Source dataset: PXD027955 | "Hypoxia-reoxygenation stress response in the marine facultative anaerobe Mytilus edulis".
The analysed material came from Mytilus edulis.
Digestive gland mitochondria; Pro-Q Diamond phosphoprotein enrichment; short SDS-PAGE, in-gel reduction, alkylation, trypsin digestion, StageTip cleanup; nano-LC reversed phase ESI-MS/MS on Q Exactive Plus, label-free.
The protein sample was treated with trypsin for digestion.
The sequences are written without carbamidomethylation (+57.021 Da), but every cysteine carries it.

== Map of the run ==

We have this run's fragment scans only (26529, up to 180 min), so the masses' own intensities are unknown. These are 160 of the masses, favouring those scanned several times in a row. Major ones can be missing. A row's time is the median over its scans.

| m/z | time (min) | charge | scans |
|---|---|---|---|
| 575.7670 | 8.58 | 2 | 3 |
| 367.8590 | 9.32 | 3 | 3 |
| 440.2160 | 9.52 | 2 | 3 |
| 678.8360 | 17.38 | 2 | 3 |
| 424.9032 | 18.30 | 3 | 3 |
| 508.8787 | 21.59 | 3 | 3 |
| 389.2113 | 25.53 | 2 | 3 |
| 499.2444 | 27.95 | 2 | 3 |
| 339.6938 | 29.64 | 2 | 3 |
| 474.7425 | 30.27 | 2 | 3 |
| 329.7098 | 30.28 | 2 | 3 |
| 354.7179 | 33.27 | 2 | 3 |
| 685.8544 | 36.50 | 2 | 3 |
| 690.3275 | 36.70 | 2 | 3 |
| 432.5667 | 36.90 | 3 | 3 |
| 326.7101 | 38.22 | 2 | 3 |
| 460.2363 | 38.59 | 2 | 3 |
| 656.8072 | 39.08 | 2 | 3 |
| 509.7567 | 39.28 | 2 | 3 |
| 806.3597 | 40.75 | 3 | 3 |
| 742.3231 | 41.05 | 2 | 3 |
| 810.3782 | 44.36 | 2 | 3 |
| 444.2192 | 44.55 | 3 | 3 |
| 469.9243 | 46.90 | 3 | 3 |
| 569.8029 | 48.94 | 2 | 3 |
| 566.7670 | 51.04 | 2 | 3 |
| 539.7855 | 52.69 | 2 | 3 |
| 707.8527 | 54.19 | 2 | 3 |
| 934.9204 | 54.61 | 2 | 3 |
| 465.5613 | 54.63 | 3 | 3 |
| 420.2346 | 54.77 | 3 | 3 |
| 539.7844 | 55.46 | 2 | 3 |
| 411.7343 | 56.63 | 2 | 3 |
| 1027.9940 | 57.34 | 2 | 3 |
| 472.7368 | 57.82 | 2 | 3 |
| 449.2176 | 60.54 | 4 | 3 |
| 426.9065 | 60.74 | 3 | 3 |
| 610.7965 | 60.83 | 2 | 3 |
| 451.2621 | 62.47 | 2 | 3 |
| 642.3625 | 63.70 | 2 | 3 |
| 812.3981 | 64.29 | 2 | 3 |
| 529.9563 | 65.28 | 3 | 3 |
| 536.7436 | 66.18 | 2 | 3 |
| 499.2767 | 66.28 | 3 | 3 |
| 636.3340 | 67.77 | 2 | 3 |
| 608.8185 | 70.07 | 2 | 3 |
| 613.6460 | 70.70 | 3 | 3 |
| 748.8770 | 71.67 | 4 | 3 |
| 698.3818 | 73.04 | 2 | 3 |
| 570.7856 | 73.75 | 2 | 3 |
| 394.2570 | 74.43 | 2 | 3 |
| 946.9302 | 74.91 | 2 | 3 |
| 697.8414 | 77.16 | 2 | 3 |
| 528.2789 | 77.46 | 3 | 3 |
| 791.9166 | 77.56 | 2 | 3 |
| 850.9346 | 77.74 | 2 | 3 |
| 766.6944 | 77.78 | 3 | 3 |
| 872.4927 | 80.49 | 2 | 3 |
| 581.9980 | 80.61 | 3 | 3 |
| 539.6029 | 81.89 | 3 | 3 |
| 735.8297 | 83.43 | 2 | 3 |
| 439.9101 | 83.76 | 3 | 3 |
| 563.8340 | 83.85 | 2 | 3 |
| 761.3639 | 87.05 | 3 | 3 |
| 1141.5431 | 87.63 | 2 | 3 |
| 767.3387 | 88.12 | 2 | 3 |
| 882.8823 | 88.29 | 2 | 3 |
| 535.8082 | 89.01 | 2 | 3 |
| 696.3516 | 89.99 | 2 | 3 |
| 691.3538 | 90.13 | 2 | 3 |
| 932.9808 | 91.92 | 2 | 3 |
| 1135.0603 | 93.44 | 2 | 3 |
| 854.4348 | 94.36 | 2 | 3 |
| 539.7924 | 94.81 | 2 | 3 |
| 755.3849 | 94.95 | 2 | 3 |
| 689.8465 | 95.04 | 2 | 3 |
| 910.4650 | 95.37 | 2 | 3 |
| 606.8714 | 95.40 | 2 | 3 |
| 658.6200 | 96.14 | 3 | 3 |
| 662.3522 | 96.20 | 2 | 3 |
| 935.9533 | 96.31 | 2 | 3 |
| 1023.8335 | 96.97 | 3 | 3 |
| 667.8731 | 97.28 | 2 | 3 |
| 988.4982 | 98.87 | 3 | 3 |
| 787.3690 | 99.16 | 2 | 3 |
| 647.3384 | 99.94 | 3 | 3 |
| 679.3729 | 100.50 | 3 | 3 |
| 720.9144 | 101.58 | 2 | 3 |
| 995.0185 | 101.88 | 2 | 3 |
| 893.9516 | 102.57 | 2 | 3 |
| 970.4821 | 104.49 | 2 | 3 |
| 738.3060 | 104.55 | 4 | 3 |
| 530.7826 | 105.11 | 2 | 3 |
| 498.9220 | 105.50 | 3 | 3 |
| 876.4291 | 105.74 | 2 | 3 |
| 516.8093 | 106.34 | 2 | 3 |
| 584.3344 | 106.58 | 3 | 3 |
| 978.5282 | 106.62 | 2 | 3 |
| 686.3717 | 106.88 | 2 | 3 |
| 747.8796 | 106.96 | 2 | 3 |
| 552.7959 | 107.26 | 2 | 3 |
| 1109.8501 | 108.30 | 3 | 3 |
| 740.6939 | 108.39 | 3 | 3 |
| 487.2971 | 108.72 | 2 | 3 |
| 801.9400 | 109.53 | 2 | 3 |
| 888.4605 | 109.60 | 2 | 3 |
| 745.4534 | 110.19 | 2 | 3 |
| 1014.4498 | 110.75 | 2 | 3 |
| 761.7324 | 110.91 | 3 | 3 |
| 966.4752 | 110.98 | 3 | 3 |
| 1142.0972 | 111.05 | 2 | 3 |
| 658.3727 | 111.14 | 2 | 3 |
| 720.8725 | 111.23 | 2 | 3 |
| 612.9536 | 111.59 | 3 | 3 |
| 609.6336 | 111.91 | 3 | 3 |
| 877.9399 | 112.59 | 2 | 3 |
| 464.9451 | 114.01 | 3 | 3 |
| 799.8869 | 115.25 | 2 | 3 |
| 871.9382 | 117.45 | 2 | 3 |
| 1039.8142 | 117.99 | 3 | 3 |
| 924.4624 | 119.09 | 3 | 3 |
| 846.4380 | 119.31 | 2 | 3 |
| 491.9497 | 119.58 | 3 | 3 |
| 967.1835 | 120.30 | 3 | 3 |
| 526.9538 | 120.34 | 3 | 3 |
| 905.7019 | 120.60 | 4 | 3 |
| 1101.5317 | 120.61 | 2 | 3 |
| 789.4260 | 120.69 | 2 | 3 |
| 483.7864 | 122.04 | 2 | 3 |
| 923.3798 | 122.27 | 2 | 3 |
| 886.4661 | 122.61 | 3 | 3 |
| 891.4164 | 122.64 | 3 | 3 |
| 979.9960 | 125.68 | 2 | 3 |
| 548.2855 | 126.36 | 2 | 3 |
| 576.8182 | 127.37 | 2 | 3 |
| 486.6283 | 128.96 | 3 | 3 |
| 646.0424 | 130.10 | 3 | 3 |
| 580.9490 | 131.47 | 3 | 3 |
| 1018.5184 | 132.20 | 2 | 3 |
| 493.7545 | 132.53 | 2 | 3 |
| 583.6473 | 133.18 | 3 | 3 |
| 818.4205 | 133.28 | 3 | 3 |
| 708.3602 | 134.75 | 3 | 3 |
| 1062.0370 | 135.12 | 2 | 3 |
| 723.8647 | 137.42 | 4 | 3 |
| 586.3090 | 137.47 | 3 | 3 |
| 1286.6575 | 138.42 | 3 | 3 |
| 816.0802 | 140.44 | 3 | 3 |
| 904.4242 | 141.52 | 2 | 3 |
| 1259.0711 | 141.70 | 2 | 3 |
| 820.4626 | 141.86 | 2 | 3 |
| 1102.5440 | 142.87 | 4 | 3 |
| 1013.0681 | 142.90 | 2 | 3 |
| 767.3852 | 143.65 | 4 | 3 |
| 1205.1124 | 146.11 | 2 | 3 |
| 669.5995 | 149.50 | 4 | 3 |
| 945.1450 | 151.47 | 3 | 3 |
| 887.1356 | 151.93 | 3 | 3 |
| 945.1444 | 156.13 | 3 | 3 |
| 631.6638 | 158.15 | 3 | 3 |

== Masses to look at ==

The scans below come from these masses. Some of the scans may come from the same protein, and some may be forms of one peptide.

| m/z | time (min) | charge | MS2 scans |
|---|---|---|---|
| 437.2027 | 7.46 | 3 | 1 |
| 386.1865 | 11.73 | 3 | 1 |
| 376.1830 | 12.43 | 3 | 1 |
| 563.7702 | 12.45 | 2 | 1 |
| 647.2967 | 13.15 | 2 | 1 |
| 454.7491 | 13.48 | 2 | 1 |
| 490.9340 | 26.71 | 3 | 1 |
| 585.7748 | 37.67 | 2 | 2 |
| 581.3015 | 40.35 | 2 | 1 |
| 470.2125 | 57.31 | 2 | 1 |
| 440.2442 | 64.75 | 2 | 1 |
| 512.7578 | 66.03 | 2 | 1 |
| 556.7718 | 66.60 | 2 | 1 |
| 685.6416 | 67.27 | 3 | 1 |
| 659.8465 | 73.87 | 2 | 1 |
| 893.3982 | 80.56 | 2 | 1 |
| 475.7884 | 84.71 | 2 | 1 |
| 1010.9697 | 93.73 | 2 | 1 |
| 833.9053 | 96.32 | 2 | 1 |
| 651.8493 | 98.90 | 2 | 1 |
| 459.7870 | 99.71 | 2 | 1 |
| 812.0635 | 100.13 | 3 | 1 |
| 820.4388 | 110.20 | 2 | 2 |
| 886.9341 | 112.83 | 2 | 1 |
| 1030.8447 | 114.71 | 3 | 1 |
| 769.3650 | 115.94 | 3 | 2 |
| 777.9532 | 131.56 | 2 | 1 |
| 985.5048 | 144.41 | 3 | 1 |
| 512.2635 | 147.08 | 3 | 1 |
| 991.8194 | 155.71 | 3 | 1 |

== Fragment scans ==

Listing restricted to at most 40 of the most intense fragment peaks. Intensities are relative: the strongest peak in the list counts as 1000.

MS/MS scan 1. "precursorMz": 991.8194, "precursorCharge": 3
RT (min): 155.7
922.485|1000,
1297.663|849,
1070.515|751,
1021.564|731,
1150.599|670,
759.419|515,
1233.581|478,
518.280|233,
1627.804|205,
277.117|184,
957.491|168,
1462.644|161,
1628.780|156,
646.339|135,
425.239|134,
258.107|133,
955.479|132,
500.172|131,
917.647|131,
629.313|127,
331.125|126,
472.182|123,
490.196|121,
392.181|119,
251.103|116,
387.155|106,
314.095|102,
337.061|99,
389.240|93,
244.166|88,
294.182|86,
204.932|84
Fragment annotation:
int(QE) 258.107
int(FE) 277.117
b3-H2O 314.095
int(DSQ) 331.125
y3 389.240
int(DYI) 392.181
int(PLVD) 425.239
b4-H2O 500.172
y4 518.280
y5-NH3 629.313
y5 646.339
y6 759.419
y7 922.485
b8 955.479
y8 1021.564
b9 1070.515
y9 1150.599
b10 1233.581
y10 1297.663
y13 1627.804
Suggested sequence: EDSWKPLVDYIDSQFEVYLQEELK (almost certain)
Protein: Septin (MEDL_22122, A0A8S3RF37)

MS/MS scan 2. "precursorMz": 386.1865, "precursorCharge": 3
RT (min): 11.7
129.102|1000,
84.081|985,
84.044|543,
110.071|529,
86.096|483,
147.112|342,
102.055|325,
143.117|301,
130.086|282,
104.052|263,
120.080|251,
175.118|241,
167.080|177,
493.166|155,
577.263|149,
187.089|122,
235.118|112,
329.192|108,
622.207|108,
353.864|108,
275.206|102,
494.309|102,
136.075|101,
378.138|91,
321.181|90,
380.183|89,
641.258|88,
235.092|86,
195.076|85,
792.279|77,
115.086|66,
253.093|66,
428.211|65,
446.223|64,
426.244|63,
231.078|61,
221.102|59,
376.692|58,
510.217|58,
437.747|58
Fragment annotation: -
Suggested sequence: no peptide assigned

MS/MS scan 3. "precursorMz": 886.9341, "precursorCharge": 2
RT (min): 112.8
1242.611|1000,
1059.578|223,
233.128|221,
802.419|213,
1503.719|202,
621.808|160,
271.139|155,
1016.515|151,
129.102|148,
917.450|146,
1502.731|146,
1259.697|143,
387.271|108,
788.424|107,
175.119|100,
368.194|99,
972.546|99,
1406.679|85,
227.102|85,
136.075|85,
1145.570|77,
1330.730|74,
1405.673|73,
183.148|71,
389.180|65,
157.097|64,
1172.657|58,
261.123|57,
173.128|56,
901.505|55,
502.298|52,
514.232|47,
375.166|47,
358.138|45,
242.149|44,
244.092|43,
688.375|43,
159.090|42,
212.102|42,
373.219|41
Fragment annotation:
a2 129.102
imm Y 136.075
b2 157.097
imm W 159.090
y1 175.119
int(NP) 212.102
int(PE) 227.102
int(PY-CO) 233.128
int(PY) 261.123
b3 271.139
b4 368.194
int(NPY) 375.166
y3 387.271
y4 502.298
b5-NH3 514.232
y10(2+) 621.808
y5 688.375
y6 802.419
y7 917.450
y8 1016.515
y9 1145.570
y10 1242.611
y11 1405.673
y11 iso1 1406.679
y12 1502.731
Suggested sequence: GVNPYPEVDNWDVLR (almost certain)
Protein: Hepatocyte growth factor receptor (MEDL_10144, A0A8S3QNN8)
Looks chimeric with: SLDQASLSAISQSLTPR (2+, m/z 887.47): y3 373.219, y7 788.424, y8 901.505, y9 972.546, y10 1059.578, y11 1172.657, y12 1259.697, y13 1330.730

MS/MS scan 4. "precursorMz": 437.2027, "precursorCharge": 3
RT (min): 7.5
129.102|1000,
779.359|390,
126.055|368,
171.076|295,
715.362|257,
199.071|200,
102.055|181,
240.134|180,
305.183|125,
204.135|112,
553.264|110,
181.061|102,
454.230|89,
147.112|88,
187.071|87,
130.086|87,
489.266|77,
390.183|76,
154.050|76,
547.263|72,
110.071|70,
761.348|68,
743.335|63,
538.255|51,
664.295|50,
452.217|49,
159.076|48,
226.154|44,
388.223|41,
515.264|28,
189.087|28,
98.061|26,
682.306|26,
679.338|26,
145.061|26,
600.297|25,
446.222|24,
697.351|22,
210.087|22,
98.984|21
Fragment annotation:
a1 102.055
y1-H2O 129.102
y1-NH3 130.086
y1 147.112
a2 189.087
b2-H2O 199.071
y2 204.135
y3 305.183
y7(2+) 390.183
y4 452.217
y8(2+) 454.230
y5-CH4SO 489.266
y10-CH4SO(2+) 515.264
y10-H2O(2+) 538.255
y10(2+) 547.263
y5 553.264
y6-H2O 664.295
y6 682.306
y7-CH4SO 715.362
y7-H2O 761.348
y7 779.359
Suggested sequence: ESGEKPETM(+15.99)TGK (almost certain)
Protein: HM13 (MEDL_18272, A0A8S3RFK2)

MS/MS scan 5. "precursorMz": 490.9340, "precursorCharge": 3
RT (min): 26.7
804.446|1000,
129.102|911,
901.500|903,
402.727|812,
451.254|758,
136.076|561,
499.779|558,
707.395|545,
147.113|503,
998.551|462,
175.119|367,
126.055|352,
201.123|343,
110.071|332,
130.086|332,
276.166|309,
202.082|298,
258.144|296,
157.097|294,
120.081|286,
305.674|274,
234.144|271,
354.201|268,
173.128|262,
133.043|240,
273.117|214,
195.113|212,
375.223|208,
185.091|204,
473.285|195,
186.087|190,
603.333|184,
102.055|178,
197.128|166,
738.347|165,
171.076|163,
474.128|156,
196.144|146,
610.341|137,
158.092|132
Fragment annotation:
imm H 110.071
int(SP-CO) 157.097
y1-NH3 158.092
a2 173.128
y1 175.119
int(SP) 185.091
int(NA) 186.087
int(PP) 195.113
b2 201.123
int(SN) 202.082
int(SNA) 273.117
y5(2+) 305.674
y6(2+) 354.201
y7(2+) 402.727
y8(2+) 451.254
y4 473.285
y9(2+) 499.779
y5 610.341
y6 707.395
y7 804.446
y8 901.500
y9 998.551
Suggested sequence: ISNASPPPPHAINR (almost certain)
Protein: SLC23A1 (MEDL_3511, A0A8S3PYL8)

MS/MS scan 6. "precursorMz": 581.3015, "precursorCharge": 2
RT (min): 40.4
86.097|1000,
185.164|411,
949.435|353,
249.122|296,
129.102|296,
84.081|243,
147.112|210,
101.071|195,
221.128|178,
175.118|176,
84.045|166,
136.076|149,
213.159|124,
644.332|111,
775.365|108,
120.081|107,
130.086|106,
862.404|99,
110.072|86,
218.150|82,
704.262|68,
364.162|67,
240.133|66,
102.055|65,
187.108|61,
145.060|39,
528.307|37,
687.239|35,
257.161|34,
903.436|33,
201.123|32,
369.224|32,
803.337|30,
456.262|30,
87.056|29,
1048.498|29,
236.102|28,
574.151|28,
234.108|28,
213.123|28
Fragment annotation:
imm K-NH3 84.081
imm L/I 86.097
imm N 87.056
y1-H2O 129.102
y1-NH3 130.086
int(SG) 145.060
y1 147.112
a2 185.164
int(VS) 187.108
b2 213.159
b8 803.337
y8 862.404
y9 949.435
y10 1048.498
Suggested sequence: IVSGGCDNLVK (almost certain)
Protein: Protein SEC13 homolog (MEDL_20818, A0A8S3RND2)

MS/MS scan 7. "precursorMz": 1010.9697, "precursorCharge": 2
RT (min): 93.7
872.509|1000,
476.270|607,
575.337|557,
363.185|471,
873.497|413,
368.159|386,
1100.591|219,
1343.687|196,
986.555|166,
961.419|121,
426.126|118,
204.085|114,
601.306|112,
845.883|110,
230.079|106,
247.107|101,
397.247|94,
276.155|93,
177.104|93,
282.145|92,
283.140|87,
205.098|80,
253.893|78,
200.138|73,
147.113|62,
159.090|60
Fragment annotation:
y1 147.113
a2 177.104
b2 205.098
y2 276.155
y3 363.185
b3 368.159
int(PSLV) 397.247
y4 476.270
y5 575.337
y8 872.509
y9 986.555
y10 1100.591
y12 1343.687
Suggested sequence: GFYYM(+15.99)DQNNPSLVLSEK (almost certain)
Protein: DNASE2 (MEDL_49018, A0A8S3TYD3)

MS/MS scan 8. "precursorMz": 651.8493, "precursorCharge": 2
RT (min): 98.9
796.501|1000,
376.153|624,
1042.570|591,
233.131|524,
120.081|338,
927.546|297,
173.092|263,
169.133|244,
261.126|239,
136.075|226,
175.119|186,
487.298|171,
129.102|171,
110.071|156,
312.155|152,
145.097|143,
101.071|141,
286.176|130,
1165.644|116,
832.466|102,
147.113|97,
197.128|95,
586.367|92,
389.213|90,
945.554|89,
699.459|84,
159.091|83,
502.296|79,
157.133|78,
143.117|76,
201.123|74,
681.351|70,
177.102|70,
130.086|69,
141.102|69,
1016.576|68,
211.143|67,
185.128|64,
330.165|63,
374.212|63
Fragment annotation:
imm Q 101.071
y1 175.119
b2-CH4SO 197.128
int(PL) 211.143
a2 233.131
b2 261.126
b3-CH4SO 312.155
y3 374.212
b3 376.153
y4 487.298
y5 586.367
y7 796.501
y8 927.546
y9 1042.570
Suggested sequence: M(+15.99)IDMPLVLQAR (almost certain)
Protein: Citramalyl-CoA lyase, mitochondrial (MEDL_57689, A0A8S3US95)

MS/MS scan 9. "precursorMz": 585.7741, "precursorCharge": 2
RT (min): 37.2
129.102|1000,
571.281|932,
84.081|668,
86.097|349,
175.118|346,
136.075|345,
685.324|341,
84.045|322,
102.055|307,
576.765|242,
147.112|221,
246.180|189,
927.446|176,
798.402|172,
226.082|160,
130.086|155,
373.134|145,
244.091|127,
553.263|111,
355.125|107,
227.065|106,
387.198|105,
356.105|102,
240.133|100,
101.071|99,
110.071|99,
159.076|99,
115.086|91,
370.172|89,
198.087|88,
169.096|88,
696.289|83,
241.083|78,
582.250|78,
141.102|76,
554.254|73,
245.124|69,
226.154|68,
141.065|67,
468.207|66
Fragment annotation:
imm E-H2O 84.045
imm L/I 86.097
a1 101.071
imm E 102.055
y1 175.118
b2-H2O 226.082
b2-NH3 227.065
b2 244.091
b3-H2O 355.125
b3-NH3 356.105
y3-NH3 370.172
b3 373.134
y3 387.198
b4-H2O 468.207
y5-NH3 554.254
y5 571.281
parent-H2O(2+) 576.765
b5-H2O 582.250
y6 685.324
y7 798.402
y8 927.446
Suggested sequence: QDELNPSPDR (almost certain)
Protein: Hepatocyte growth factor receptor (MEDL_10144, A0A8S3QNN8)

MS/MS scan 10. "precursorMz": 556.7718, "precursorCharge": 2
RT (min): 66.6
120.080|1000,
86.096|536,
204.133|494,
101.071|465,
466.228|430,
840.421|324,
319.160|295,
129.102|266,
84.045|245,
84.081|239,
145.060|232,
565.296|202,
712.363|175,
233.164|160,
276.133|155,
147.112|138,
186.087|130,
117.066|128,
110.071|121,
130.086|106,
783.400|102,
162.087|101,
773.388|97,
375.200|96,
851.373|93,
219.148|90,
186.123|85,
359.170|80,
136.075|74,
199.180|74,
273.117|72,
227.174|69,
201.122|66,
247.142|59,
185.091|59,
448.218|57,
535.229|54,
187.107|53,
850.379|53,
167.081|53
Fragment annotation:
imm Q-NH3 84.045
imm K-NH3 84.081
imm Q 101.071
a2 117.066
imm F 120.080
y1-H2O 129.102
y1-NH3 130.086
b2 145.060
y1 147.112
int(GQ) 186.087
y2-H2O 186.123
y2-NH3 187.107
y2 204.133
int(FV-CO) 219.148
int(FV) 247.142
b3 273.117
int(GAF) 276.133
y3 319.160
int(GAFV) 375.200
y4-H2O 448.218
y4 466.228
y5 565.296
y6 712.363
y7 783.400
y8 840.421
Suggested sequence: SGQGAFVFDGK (almost certain)
Protein: Citramalyl-CoA lyase, mitochondrial (MEDL_57689, A0A8S3US95)

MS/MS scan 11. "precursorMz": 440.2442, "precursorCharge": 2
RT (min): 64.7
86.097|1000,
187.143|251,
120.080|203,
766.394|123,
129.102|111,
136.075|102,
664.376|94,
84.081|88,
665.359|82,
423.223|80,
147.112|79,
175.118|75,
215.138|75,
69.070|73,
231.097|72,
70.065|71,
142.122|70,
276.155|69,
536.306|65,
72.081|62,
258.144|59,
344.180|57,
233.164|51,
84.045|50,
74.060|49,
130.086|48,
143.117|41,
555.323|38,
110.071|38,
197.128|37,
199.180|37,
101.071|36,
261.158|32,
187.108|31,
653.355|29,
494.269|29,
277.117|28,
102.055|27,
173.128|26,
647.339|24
Fragment annotation:
imm T 74.060
imm E-H2O 84.045
imm K-NH3 84.081
imm L/I 86.097
imm E 102.055
imm F 120.080
y1-H2O 129.102
y1-NH3 130.086
y1 147.112
a2 187.143
b2-H2O 197.128
b2 215.138
int(TE) 231.097
int(LF-CO) 233.164
y2-H2O 258.144
int(LF) 261.158
y2 276.155
int(FE) 277.117
b3 344.180
y3 423.223
y4 536.306
y5-H2O 647.339
y6 766.394
Suggested sequence: ITELFEK (highly likely)
Protein: Hepatocyte growth factor receptor (MEDL_10144, A0A8S3QNN8)

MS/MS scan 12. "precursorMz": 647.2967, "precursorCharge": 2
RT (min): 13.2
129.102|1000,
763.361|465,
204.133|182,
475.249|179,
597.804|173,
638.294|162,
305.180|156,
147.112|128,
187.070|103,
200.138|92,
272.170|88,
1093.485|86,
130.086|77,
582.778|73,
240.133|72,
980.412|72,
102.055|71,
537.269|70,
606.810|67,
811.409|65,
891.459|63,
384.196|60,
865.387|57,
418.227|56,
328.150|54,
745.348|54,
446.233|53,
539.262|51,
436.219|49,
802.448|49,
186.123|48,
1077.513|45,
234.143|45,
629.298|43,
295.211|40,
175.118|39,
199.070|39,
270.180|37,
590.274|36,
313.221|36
Against scan 4, the neutral mass is about 16.01 Da lighter. Shared peaks include that scan's y1, y2 and y3. Moved by the same mass, divided by the ion's charge: scan 4's y4 to 436.219, y5 to 537.269, y7 to 763.361, y8(2+) to 446.233, y10(2+) to 539.262.
Fragment annotation:
a1 102.055
y1-H2O 129.102
y1-NH3 130.086
y1 147.112
y2-H2O 186.123
int(GE) 187.070
b2-H2O 199.070
y2 204.133
y3 305.180
int(PET) 328.150
y4 436.219
y8(2+) 446.233
y5 537.269
y10(2+) 539.262
y11(2+) 582.778
parent-H2O(2+) 638.294
y7-H2O 745.348
y7 763.361
y8 891.459
y10 1077.513
Suggested sequence: ESGEKPETMTGK (highly likely)
Protein: HM13 (MEDL_18272, A0A8S3RFK2)

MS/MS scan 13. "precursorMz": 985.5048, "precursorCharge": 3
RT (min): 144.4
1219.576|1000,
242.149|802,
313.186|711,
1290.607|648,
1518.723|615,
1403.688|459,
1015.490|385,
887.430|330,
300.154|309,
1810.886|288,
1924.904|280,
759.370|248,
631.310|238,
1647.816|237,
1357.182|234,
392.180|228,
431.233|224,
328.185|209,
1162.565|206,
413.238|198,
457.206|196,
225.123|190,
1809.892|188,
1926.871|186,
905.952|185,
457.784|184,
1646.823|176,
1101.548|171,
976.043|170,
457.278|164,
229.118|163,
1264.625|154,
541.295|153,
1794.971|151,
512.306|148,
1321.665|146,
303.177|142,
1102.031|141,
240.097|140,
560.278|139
Fragment annotation:
b2-NH3 225.123
int(ID) 229.118
b2 242.149
int(AID) 300.154
y3 303.177
b3 313.186
int(DLV) 328.185
int(YID) 392.180
int(AIDL) 413.238
y4 431.233
int(QQAE) 457.206
b5 541.295
y5 560.278
y6 631.310
y7 759.370
y8 887.430
y9 1015.490
y10 1162.565
y11 1219.576
y22(2+) 1264.625
y12 1290.607
y13 1403.688
y14 1518.723
y15 1646.823
y15 iso1 1647.816
y16 1809.892
y16 iso1 1810.886
y17 1924.904
Suggested sequence: LQAIDLVYIDYKDLAGFQQQAEQGAR as its M+1 isotope (almost certain)
Protein: Citramalyl-CoA lyase, mitochondrial (MEDL_57689, A0A8S3US95)

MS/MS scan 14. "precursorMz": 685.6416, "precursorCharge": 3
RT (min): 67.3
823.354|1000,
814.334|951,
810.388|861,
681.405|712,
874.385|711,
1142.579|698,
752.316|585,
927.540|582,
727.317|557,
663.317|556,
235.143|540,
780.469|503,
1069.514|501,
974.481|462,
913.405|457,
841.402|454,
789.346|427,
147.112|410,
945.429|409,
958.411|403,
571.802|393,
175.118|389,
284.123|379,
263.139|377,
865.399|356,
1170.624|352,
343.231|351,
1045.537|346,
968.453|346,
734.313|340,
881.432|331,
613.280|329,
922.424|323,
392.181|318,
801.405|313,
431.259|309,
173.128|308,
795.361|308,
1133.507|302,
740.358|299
Fragment annotation:
y1 175.118
y4 613.280
y5-CH4SO 663.317
y5 727.317
b7-H2O 734.313
b7 752.316
a8 795.361
y6-CH4SO 810.388
b8 823.354
y6 874.385
b9 922.424
y7 945.429
y8-CH4SO 968.453
y9 1133.507
Suggested sequence: KDYGSNSAVTSAFNYM(+15.99)QR (highly likely)
Protein: Tetraspanin (MEDL_24028, A0A8S3RYR7)
Looks chimeric with: AHLM(+15.99)SEEVPADWDSKPVK (3+, m/z 685.67): y1 147.112, y3 343.231, b7 814.334, b8 913.405, y10 1142.579

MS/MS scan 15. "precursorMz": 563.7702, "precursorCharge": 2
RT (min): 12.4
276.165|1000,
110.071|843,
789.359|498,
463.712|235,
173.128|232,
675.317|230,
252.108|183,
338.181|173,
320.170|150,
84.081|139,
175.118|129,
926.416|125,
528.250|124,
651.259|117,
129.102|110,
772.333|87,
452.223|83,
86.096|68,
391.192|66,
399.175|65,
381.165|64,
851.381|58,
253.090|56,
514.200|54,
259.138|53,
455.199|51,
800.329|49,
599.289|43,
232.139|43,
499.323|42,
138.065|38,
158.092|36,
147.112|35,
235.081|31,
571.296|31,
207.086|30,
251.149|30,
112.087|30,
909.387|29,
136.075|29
Fragment annotation:
imm L/I 86.096
imm H 110.071
imm R-NH3 112.087
y1-NH3 158.092
a2 173.128
y1 175.118
int(LH) 251.149
int(HN) 252.108
int(HD) 253.090
y2-NH3 259.138
y2 276.165
b3-H2O 320.170
b3 338.181
y3 391.192
int(HNF) 399.175
b4 452.223
y7-NH3(2+) 455.199
y7(2+) 463.712
int(NFHD) 514.200
y4 528.250
a5 571.296
b5 599.289
y5 675.317
y6-NH3 772.333
y6 789.359
b7 851.381
y7-NH3 909.387
y7 926.416
Suggested sequence: SLHNFHDTR (almost certain)
Protein: Septin (MEDL_22122, A0A8S3RF37)

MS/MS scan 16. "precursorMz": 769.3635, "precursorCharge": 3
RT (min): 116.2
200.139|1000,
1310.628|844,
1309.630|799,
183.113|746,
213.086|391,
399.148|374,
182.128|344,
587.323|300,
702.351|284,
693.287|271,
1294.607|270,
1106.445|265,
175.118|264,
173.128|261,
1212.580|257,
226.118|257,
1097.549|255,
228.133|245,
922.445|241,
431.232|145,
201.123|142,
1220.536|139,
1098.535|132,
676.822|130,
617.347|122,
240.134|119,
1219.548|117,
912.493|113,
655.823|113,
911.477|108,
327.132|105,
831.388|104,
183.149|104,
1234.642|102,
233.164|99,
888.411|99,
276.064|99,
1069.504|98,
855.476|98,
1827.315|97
Fragment annotation:
y1 175.118
y4 431.232
y6 587.323
y7 702.351
y8 831.388
b8 888.411
y10 1106.445
y11 1219.548
Suggested sequence: VVSLDVDCVVLDCEDGVAANR as its M+1 isotope (highly likely)
Protein: Citramalyl-CoA lyase, mitochondrial (MEDL_57689, A0A8S3US95)

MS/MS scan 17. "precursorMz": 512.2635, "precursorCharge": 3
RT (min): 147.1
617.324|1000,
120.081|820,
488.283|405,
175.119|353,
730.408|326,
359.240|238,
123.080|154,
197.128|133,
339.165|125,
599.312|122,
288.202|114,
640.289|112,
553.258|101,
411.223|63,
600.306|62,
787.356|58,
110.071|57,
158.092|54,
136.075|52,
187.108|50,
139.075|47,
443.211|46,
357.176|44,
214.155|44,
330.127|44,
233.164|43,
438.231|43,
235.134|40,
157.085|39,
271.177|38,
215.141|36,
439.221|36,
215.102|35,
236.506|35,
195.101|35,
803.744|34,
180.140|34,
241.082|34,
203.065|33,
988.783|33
Fragment annotation:
imm F 120.081
y1-NH3 158.092
y1 175.119
int(DV-CO) 187.108
int(DS) 203.065
a2 214.155
int(DV) 215.102
y2-NH3 271.177
y2 288.202
int(DVD) 330.127
b3-H2O 339.165
b3 357.176
y3 359.240
b4-H2O 438.231
b4-NH3 439.221
int(LDVD) 443.211
y4 488.283
b5-H2O 553.258
y5-H2O 599.312
y5 617.324
b6-H2O 640.289
y6 730.408
b7-H2O 787.356
Suggested sequence: QLDVDSFIEEALR (almost certain)
Protein: Hepatocyte growth factor receptor (MEDL_10144, A0A8S3QNN8)

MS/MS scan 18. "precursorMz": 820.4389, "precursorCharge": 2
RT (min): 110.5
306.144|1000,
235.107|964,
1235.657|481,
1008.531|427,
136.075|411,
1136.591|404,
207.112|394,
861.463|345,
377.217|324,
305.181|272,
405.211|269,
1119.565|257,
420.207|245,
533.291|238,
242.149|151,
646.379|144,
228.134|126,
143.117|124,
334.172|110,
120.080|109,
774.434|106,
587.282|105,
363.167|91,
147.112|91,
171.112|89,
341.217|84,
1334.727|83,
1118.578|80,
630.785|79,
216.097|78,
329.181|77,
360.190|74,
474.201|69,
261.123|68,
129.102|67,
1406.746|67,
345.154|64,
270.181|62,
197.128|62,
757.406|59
Fragment annotation:
imm F 120.080
y1-H2O 129.102
int(AV-CO) 143.117
y1 147.112
int(AV) 171.112
a2 207.112
b2 235.107
int(AVV) 270.181
b3 306.144
a4 377.217
b4 405.211
y11-H2O 1118.578
y12 1235.657
y13 1334.727
Suggested sequence: FSAVVRPDNAAPNPGK (less likely); else NILRRNPTGPGEMGK (less likely)
The evidence is split between these peptides.
Protein: ATXN2_2L (MEDL_16153, A0A8S3QXT0), if the peptide is right

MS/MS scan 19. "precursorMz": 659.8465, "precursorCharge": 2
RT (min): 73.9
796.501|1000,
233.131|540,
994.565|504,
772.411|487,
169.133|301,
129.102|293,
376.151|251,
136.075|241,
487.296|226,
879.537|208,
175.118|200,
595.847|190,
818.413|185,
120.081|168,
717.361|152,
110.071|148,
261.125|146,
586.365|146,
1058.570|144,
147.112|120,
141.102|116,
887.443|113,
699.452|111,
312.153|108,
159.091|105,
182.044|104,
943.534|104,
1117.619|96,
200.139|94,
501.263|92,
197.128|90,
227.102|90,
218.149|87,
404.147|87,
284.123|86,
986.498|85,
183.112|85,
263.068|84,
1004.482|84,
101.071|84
Against scan 8, this peptide measures about 15.99 Da heavier. Shared peaks include scan 8's b2, b3, y1, y4, y5 and y7. Moved by the same mass: that scan's y8 to 943.534, y9 to 1058.570.
Fragment annotation:
imm Q 101.071
y1 175.118
b2-CH4SO 197.128
a2 233.131
b2 261.125
b3-CH4SO 312.153
b3 376.151
y4 487.296
y5 586.365
y6 699.452
y7 796.501
y8-CH4SO 879.537
y8 943.534
y9-CH4SO 994.565
y9 1058.570
Suggested sequence: M(+15.99)IDM(+15.99)PLVLQAR (almost certain)
Protein: Citramalyl-CoA lyase, mitochondrial (MEDL_57689, A0A8S3US95)

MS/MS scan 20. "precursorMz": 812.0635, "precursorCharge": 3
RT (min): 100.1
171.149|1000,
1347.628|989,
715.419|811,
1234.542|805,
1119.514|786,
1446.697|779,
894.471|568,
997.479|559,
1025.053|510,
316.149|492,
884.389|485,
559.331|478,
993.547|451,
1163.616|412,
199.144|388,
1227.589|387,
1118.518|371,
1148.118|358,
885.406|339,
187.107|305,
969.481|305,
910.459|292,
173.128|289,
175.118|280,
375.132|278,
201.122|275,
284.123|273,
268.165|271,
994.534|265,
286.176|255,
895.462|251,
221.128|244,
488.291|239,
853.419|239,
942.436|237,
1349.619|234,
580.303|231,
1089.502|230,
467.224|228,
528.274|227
Fragment annotation:
a2 171.149
int(SL-CO) 173.128
int(VS) 187.107
b2 199.144
int(SL) 201.122
b3-H2O 268.165
b3 286.176
int(SLD) 316.149
int(VDC) 375.132
y4 488.291
y5 559.331
y7 715.419
y10 1119.514
y11 1234.542
y12 1347.628
y13 1446.697
Suggested sequence: VVSLDVDCVVLDCEDGVAANRK as its M+1 isotope (highly likely)
Protein: Citramalyl-CoA lyase, mitochondrial (MEDL_57689, A0A8S3US95)

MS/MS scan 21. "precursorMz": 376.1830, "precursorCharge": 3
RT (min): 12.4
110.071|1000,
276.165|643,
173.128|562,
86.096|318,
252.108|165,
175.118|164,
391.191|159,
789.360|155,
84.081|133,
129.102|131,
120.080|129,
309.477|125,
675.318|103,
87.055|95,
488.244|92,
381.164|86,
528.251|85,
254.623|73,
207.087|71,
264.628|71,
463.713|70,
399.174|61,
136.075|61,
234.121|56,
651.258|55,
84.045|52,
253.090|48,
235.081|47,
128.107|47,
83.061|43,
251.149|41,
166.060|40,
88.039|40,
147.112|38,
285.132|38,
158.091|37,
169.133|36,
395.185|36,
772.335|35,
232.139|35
Same neutral mass as scan 15, at another charge and at about the same time. Recurring here: that scan's y1, y2, y3, y4, y5, y6 and y7(2+).
Fragment annotation:
imm L/I 86.096
imm N 87.055
imm D 88.039
imm H 110.071
imm F 120.080
y1-NH3 158.091
a2 173.128
y1 175.118
int(LH) 251.149
int(HN) 252.108
int(HD) 253.090
y4(2+) 264.628
y2 276.165
int(FH) 285.132
y7(3+) 309.477
y3 391.191
y6(2+) 395.185
int(HNF) 399.174
y7(2+) 463.713
y4 528.251
y5 675.318
y6-NH3 772.335
y6 789.360
Suggested sequence: SLHNFHDTR (almost certain)
Protein: Septin (MEDL_22122, A0A8S3RF37)

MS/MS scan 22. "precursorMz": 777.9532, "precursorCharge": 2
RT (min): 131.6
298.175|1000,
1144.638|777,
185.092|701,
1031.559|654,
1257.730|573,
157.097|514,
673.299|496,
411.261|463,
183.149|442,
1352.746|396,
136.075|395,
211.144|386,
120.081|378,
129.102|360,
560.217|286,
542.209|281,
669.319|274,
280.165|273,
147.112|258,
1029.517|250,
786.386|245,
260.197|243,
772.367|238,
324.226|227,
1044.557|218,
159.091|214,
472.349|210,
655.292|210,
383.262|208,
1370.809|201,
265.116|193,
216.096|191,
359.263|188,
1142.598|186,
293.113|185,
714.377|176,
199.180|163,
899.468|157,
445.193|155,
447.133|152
Fragment annotation:
y1-H2O 129.102
y1 147.112
a2 157.097
int(PI-CO) 183.149
b2 185.092
int(PI) 211.144
y2 260.197
b3-H2O 280.165
b3 298.175
int(PIL) 324.226
y3 359.263
a4 383.262
b4 411.261
int(DDTL) 445.193
int(DDDT) 447.133
y4 472.349
y9 1031.559
y10 1144.638
y11 1257.730
y12 1370.809
Suggested sequence: SPILLDDDTLLVLK (almost certain)
Protein: Hepatocyte growth factor receptor (MEDL_10144, A0A8S3QNN8)

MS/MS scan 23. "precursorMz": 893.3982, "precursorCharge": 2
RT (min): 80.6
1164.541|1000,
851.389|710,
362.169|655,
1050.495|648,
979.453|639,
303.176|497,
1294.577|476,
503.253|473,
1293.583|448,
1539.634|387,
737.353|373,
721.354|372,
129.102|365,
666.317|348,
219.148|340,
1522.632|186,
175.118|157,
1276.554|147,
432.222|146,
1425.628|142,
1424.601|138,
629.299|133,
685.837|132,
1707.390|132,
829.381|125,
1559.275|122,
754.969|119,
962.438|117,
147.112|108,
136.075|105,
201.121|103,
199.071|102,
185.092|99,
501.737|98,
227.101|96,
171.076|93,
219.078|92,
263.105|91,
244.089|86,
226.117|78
Fragment annotation:
imm Y 136.075
y1 175.118
a2 219.148
int(EN) 244.089
y2 303.176
b3 362.169
y3 432.222
y4 503.253
y5 666.317
y6 737.353
y7 851.389
y8-NH3 962.438
y8 979.453
y9 1050.495
y10 1164.541
y11-NH3 1276.554
y11 1293.583
y11 iso1 1294.577
y12 1424.601
y13-NH3 1522.632
y13 1539.634
Suggested sequence: VFDMENAQNAYAEQR (almost certain)
Protein: Hepatocyte growth factor receptor (MEDL_10144, A0A8S3QNN8)

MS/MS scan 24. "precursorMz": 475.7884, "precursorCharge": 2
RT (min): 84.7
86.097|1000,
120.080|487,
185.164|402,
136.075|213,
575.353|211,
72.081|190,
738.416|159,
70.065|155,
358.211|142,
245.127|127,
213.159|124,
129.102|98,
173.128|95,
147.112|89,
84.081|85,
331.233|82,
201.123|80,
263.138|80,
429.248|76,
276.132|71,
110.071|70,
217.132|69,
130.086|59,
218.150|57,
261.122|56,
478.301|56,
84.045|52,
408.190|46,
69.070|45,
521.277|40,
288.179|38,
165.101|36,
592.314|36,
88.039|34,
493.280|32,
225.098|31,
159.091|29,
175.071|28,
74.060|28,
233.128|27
Fragment annotation:
imm P 70.065
imm V 72.081
imm K-NH3 84.081
imm L/I 86.097
imm F 120.080
y1-H2O 129.102
y1-NH3 130.086
imm Y 136.075
y1 147.112
a2 185.164
y2-NH3 201.123
b2 213.159
int(PF-CO) 217.132
y2 218.150
int(YP-CO) 233.128
int(PF) 245.127
int(YP) 261.122
int(VY) 263.138
y5(2+) 288.179
y3 331.233
b3-H2O 358.211
int(YPF) 408.190
int(PFLA) 429.248
y4 478.301
int(YPFL) 521.277
y5 575.353
y6 738.416
Suggested sequence: IVYPFLAK (almost certain)
Protein: SLC15A3_4 (MEDL_58339, A0A8S3UYR4)

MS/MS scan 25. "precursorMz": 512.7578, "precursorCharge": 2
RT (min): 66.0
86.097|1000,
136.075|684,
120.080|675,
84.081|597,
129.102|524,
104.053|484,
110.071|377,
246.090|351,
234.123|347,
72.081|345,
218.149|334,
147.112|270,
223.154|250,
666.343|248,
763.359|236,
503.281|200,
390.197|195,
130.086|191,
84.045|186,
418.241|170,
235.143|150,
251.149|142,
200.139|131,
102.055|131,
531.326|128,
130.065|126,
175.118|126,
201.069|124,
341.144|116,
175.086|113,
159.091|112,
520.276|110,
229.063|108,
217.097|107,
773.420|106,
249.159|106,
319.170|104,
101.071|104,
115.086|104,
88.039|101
Fragment annotation:
imm K-NH3 84.081
imm L/I 86.097
imm D 88.039
imm M 104.053
y1-H2O 129.102
y1-NH3 130.086
imm Y 136.075
y1 147.112
y2-H2O 200.139
y2 218.149
b2-NH3 229.063
b2 246.090
y4 390.197
y5 503.281
y6 666.343
Suggested sequence: MNIYIGDAK (almost certain)
Protein: SLC15A3_4 (MEDL_58339, A0A8S3UYR4)

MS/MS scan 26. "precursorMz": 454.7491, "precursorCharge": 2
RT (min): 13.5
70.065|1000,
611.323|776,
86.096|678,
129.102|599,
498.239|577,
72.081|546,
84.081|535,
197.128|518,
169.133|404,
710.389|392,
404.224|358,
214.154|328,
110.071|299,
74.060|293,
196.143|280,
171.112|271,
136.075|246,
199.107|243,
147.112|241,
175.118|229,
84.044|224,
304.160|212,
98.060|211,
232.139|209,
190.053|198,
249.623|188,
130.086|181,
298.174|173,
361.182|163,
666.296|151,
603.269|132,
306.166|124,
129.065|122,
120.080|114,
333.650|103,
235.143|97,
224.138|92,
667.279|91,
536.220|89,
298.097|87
Fragment annotation:
imm P 70.065
imm V 72.081
a1 74.060
imm E-H2O 84.044
imm L/I 86.096
imm H 110.071
int(PV-CO) 169.133
a2 171.112
y1 175.118
int(PV) 197.128
b2 199.107
y2 232.139
y4(2+) 249.623
b3 298.174
y5(2+) 306.166
y3 361.182
y7(2+) 404.224
y4 498.239
y5 611.323
y6 710.389
Suggested sequence: TPVLHEGR (almost certain)
Protein: DNASE2 (MEDL_49018, A0A8S3TYD3)

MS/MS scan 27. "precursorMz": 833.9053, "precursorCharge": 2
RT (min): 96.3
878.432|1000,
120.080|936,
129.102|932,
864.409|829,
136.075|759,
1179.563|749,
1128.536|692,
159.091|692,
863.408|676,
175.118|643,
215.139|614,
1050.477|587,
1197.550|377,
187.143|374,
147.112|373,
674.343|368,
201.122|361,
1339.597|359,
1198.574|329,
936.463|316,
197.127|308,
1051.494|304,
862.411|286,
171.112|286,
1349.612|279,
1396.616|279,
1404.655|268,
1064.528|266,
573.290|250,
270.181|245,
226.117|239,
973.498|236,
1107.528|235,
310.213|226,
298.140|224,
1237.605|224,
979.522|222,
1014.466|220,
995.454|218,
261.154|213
Fragment annotation:
imm F 120.080
y1-H2O 129.102
y1 147.112
a2 187.143
b2-H2O 197.127
b2 215.139
y2 261.154
b3-H2O 310.213
y6 674.343
y8 878.432
b10 1050.477
y10 1064.528
y11 1179.563
y12 1339.597
Suggested sequence: LTICDSVGFGDQINK (almost certain)
Protein: Septin (MEDL_22122, A0A8S3RF37)

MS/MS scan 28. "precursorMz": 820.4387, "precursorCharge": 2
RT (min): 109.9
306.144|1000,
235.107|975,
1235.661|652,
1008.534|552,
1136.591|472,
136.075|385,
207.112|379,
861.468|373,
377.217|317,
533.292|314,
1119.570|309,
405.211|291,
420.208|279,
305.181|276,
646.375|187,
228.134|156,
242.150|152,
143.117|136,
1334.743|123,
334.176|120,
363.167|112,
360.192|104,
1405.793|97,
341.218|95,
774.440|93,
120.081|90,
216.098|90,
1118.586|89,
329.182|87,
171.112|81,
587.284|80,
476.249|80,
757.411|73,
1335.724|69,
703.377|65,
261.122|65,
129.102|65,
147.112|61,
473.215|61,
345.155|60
Fragment annotation: -
Suggested sequence: not identified

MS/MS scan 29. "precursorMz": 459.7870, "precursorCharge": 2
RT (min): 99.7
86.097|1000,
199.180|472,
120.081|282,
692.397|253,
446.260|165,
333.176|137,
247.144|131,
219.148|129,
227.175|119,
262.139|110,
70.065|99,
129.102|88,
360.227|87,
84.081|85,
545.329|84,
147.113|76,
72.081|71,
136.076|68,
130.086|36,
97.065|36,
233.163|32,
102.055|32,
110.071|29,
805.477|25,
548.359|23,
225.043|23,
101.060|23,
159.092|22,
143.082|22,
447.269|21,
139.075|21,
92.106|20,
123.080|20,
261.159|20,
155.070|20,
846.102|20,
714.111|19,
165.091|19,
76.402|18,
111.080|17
Fragment annotation:
imm V 72.081
imm K-NH3 84.081
imm L/I 86.097
imm F 120.081
y1-H2O 129.102
y1-NH3 130.086
y1 147.113
a2 199.180
int(FV-CO) 219.148
b2 227.175
int(LF-CO) 233.163
int(FV) 247.144
int(LF) 261.159
y2 262.139
y3 333.176
int(LFV) 360.227
y4 446.260
y5 545.329
y6 692.397
y7 805.477
Suggested sequence: LLFVLADK (almost certain)
Protein: HPGDS (MEDL_23777, A0A8S3RTS7)

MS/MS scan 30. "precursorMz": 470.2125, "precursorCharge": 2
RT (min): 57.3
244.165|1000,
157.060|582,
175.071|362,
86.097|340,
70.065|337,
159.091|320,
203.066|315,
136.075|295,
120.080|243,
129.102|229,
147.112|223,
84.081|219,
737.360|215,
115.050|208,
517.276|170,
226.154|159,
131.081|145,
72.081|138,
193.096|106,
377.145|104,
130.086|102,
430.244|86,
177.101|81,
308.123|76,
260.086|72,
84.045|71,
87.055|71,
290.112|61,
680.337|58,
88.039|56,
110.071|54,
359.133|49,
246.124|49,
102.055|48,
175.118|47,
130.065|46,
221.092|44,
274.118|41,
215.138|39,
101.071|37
Fragment annotation:
imm P 70.065
imm K-NH3 84.081
imm D 88.039
y1-H2O 129.102
y1-NH3 130.086
imm Y 136.075
y1 147.112
imm W 159.091
a2 175.071
int(GY-CO) 193.096
b2 203.066
int(GY) 221.092
y2-H2O 226.154
y2 244.165
int(SW-CO) 246.124
b3 260.086
int(SW) 274.118
int(GYS-H2O) 290.112
int(GYS) 308.123
y3 430.244
y4 517.276
y5 680.337
y6 737.360
Suggested sequence: SDGYSWPK (almost certain)
Protein: DNASE2 (MEDL_49018, A0A8S3TYD3)

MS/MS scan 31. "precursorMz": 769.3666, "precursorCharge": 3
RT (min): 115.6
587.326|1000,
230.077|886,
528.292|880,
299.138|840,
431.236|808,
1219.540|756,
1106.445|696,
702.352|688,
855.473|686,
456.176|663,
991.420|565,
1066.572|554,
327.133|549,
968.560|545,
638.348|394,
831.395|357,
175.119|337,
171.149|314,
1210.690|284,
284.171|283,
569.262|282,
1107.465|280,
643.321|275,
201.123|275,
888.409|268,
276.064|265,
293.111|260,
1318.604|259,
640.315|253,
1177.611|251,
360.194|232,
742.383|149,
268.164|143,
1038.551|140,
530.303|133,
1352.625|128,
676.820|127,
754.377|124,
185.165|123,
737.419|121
Fragment annotation:
a2 171.149
y1 175.119
int(SL) 201.123
b3-H2O 268.164
int(DC) 276.064
y3 360.194
y4 431.236
y5 530.303
y6 587.326
y7 702.352
y8 831.395
b8 888.409
y9 991.420
y10 1106.445
y11 1219.540
y12 1318.604
Suggested sequence: VVSLDVDCVVLDCEDGVAANR as its M+1 isotope (almost certain)
Protein: Citramalyl-CoA lyase, mitochondrial (MEDL_57689, A0A8S3US95)

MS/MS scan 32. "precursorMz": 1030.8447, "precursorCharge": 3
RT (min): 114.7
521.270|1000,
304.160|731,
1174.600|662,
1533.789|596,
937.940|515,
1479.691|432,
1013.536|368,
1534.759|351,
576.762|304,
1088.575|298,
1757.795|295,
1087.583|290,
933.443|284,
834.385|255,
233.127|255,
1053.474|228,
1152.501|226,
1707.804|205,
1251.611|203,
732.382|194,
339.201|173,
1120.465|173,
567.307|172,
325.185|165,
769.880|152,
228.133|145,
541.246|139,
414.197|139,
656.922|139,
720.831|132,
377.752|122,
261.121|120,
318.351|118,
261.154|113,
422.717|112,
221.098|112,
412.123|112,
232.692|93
Fragment annotation:
b2 228.133
int(PY-CO) 233.127
int(PY) 261.121
y2 261.154
int(PGAL) 339.201
y4 521.270
b10(2+) 541.246
int(PGALLD) 567.307
b11(2+) 576.762
b7-H2O 732.382
y10 1087.583
b11 1152.501
y11 1174.600
y28-H2O(2+) 1479.691
y14 1533.789
Suggested sequence: INNAHSIGCNAVSFAPYVSPGALLDPYNK as its M+1 isotope (highly likely)
Protein: Protein SEC13 homolog (MEDL_20818, A0A8S3RND2)

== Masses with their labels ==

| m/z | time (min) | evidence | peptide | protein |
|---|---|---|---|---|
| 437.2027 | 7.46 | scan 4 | ESGEKPETM(+15.99)TGK | HM13 (A0A8S3RFK2) |
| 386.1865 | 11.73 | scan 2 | no label | - |
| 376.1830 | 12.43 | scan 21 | SLHNFHDTR | Septin (A0A8S3RF37) |
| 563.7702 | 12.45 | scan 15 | SLHNFHDTR | Septin (A0A8S3RF37) |
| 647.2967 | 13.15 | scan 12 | ESGEKPETMTGK | HM13 (A0A8S3RFK2) |
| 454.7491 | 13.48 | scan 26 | TPVLHEGR | DNASE2 (A0A8S3TYD3) |
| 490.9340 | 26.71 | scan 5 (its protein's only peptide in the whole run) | ISNASPPPPHAINR | SLC23A1 (A0A8S3PYL8) (rests on one peptide) |
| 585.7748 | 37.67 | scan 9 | QDELNPSPDR | Hepatocyte growth factor receptor (A0A8S3QNN8) |
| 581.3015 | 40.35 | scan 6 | IVSGGCDNLVK | Protein SEC13 homolog (A0A8S3RND2) |
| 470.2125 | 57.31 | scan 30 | SDGYSWPK | DNASE2 (A0A8S3TYD3) |
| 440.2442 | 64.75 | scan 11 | ITELFEK | Hepatocyte growth factor receptor (A0A8S3QNN8) |
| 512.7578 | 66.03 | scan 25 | MNIYIGDAK | SLC15A3_4 (A0A8S3UYR4) |
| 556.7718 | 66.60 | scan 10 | SGQGAFVFDGK | Citramalyl-CoA lyase, mitochondrial (A0A8S3US95) |
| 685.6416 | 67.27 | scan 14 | KDYGSNSAVTSAFNYM(+15.99)QR | Tetraspanin (A0A8S3RYR7) |
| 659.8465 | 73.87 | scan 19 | M(+15.99)IDM(+15.99)PLVLQAR | Citramalyl-CoA lyase, mitochondrial (A0A8S3US95) |
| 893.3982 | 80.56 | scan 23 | VFDMENAQNAYAEQR | Hepatocyte growth factor receptor (A0A8S3QNN8) |
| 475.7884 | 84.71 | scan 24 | IVYPFLAK | SLC15A3_4 (A0A8S3UYR4) |
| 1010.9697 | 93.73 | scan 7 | GFYYM(+15.99)DQNNPSLVLSEK | DNASE2 (A0A8S3TYD3) |
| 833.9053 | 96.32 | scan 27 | LTICDSVGFGDQINK | Septin (A0A8S3RF37) |
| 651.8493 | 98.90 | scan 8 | M(+15.99)IDMPLVLQAR | Citramalyl-CoA lyase, mitochondrial (A0A8S3US95) |
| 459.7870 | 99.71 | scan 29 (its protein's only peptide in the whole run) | LLFVLADK | HPGDS (A0A8S3RTS7) (rests on one peptide) |
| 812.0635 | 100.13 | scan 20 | VVSLDVDCVVLDCEDGVAANRK as its M+1 isotope | Citramalyl-CoA lyase, mitochondrial (A0A8S3US95) |
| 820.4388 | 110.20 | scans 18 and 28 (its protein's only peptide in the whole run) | FSAVVRPDNAAPNPGK (only a guess) | ATXN2_2L (A0A8S3QXT0), if the peptide is right (rests on one peptide) |
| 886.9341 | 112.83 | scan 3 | GVNPYPEVDNWDVLR | Hepatocyte growth factor receptor (A0A8S3QNN8) |
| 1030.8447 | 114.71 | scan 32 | INNAHSIGCNAVSFAPYVSPGALLDPYNK as its M+1 isotope | Protein SEC13 homolog (A0A8S3RND2) |
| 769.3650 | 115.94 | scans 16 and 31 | VVSLDVDCVVLDCEDGVAANR as its M+1 isotope | Citramalyl-CoA lyase, mitochondrial (A0A8S3US95) |
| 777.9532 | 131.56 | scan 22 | SPILLDDDTLLVLK | Hepatocyte growth factor receptor (A0A8S3QNN8) |
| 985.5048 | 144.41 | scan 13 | LQAIDLVYIDYKDLAGFQQQAEQGAR as its M+1 isotope | Citramalyl-CoA lyase, mitochondrial (A0A8S3US95) |
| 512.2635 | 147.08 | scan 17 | QLDVDSFIEEALR | Hepatocyte growth factor receptor (A0A8S3QNN8) |
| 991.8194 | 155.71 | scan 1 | EDSWKPLVDYIDSQFEVYLQEELK | Septin (A0A8S3RF37) |

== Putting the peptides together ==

- Scans 1, 15, 21 and 27: 3 peptides of Septin (MEDL_22122, A0A8S3RF37). These scans cover residues 96-134 and 138-146 of its 411 residues.
- Scans 3, 9, 11, 17, 22 and 23: 6 peptides of Hepatocyte growth factor receptor (MEDL_10144, A0A8S3QNN8). These scans cover residues 324-333, 347-353, 1060-1074, 1087-1100, 1153-1165 and 1314-1328 of its 1426 residues.
- Scans 6 and 32: 2 peptides of Protein SEC13 homolog (MEDL_20818, A0A8S3RND2). These scans cover residues 145-173 and 180-190 of its 313 residues.
- Scans 7, 26 and 30: 3 peptides of DNASE2 (MEDL_49018, A0A8S3TYD3). These scans cover residues 21-45 and 115-122 of its 333 residues.
- Scans 8, 10, 13, 16, 19, 20 and 31: 5 peptides of Citramalyl-CoA lyase, mitochondrial (MEDL_57689, A0A8S3US95). These scans cover residues 159-180, 336-361 and 405-426 of its 438 residues.
- Scans 24 and 25: 2 peptides of SLC15A3_4 (MEDL_58339, A0A8S3UYR4). These scans cover residues 752-760 and 784-791 of its 999 residues.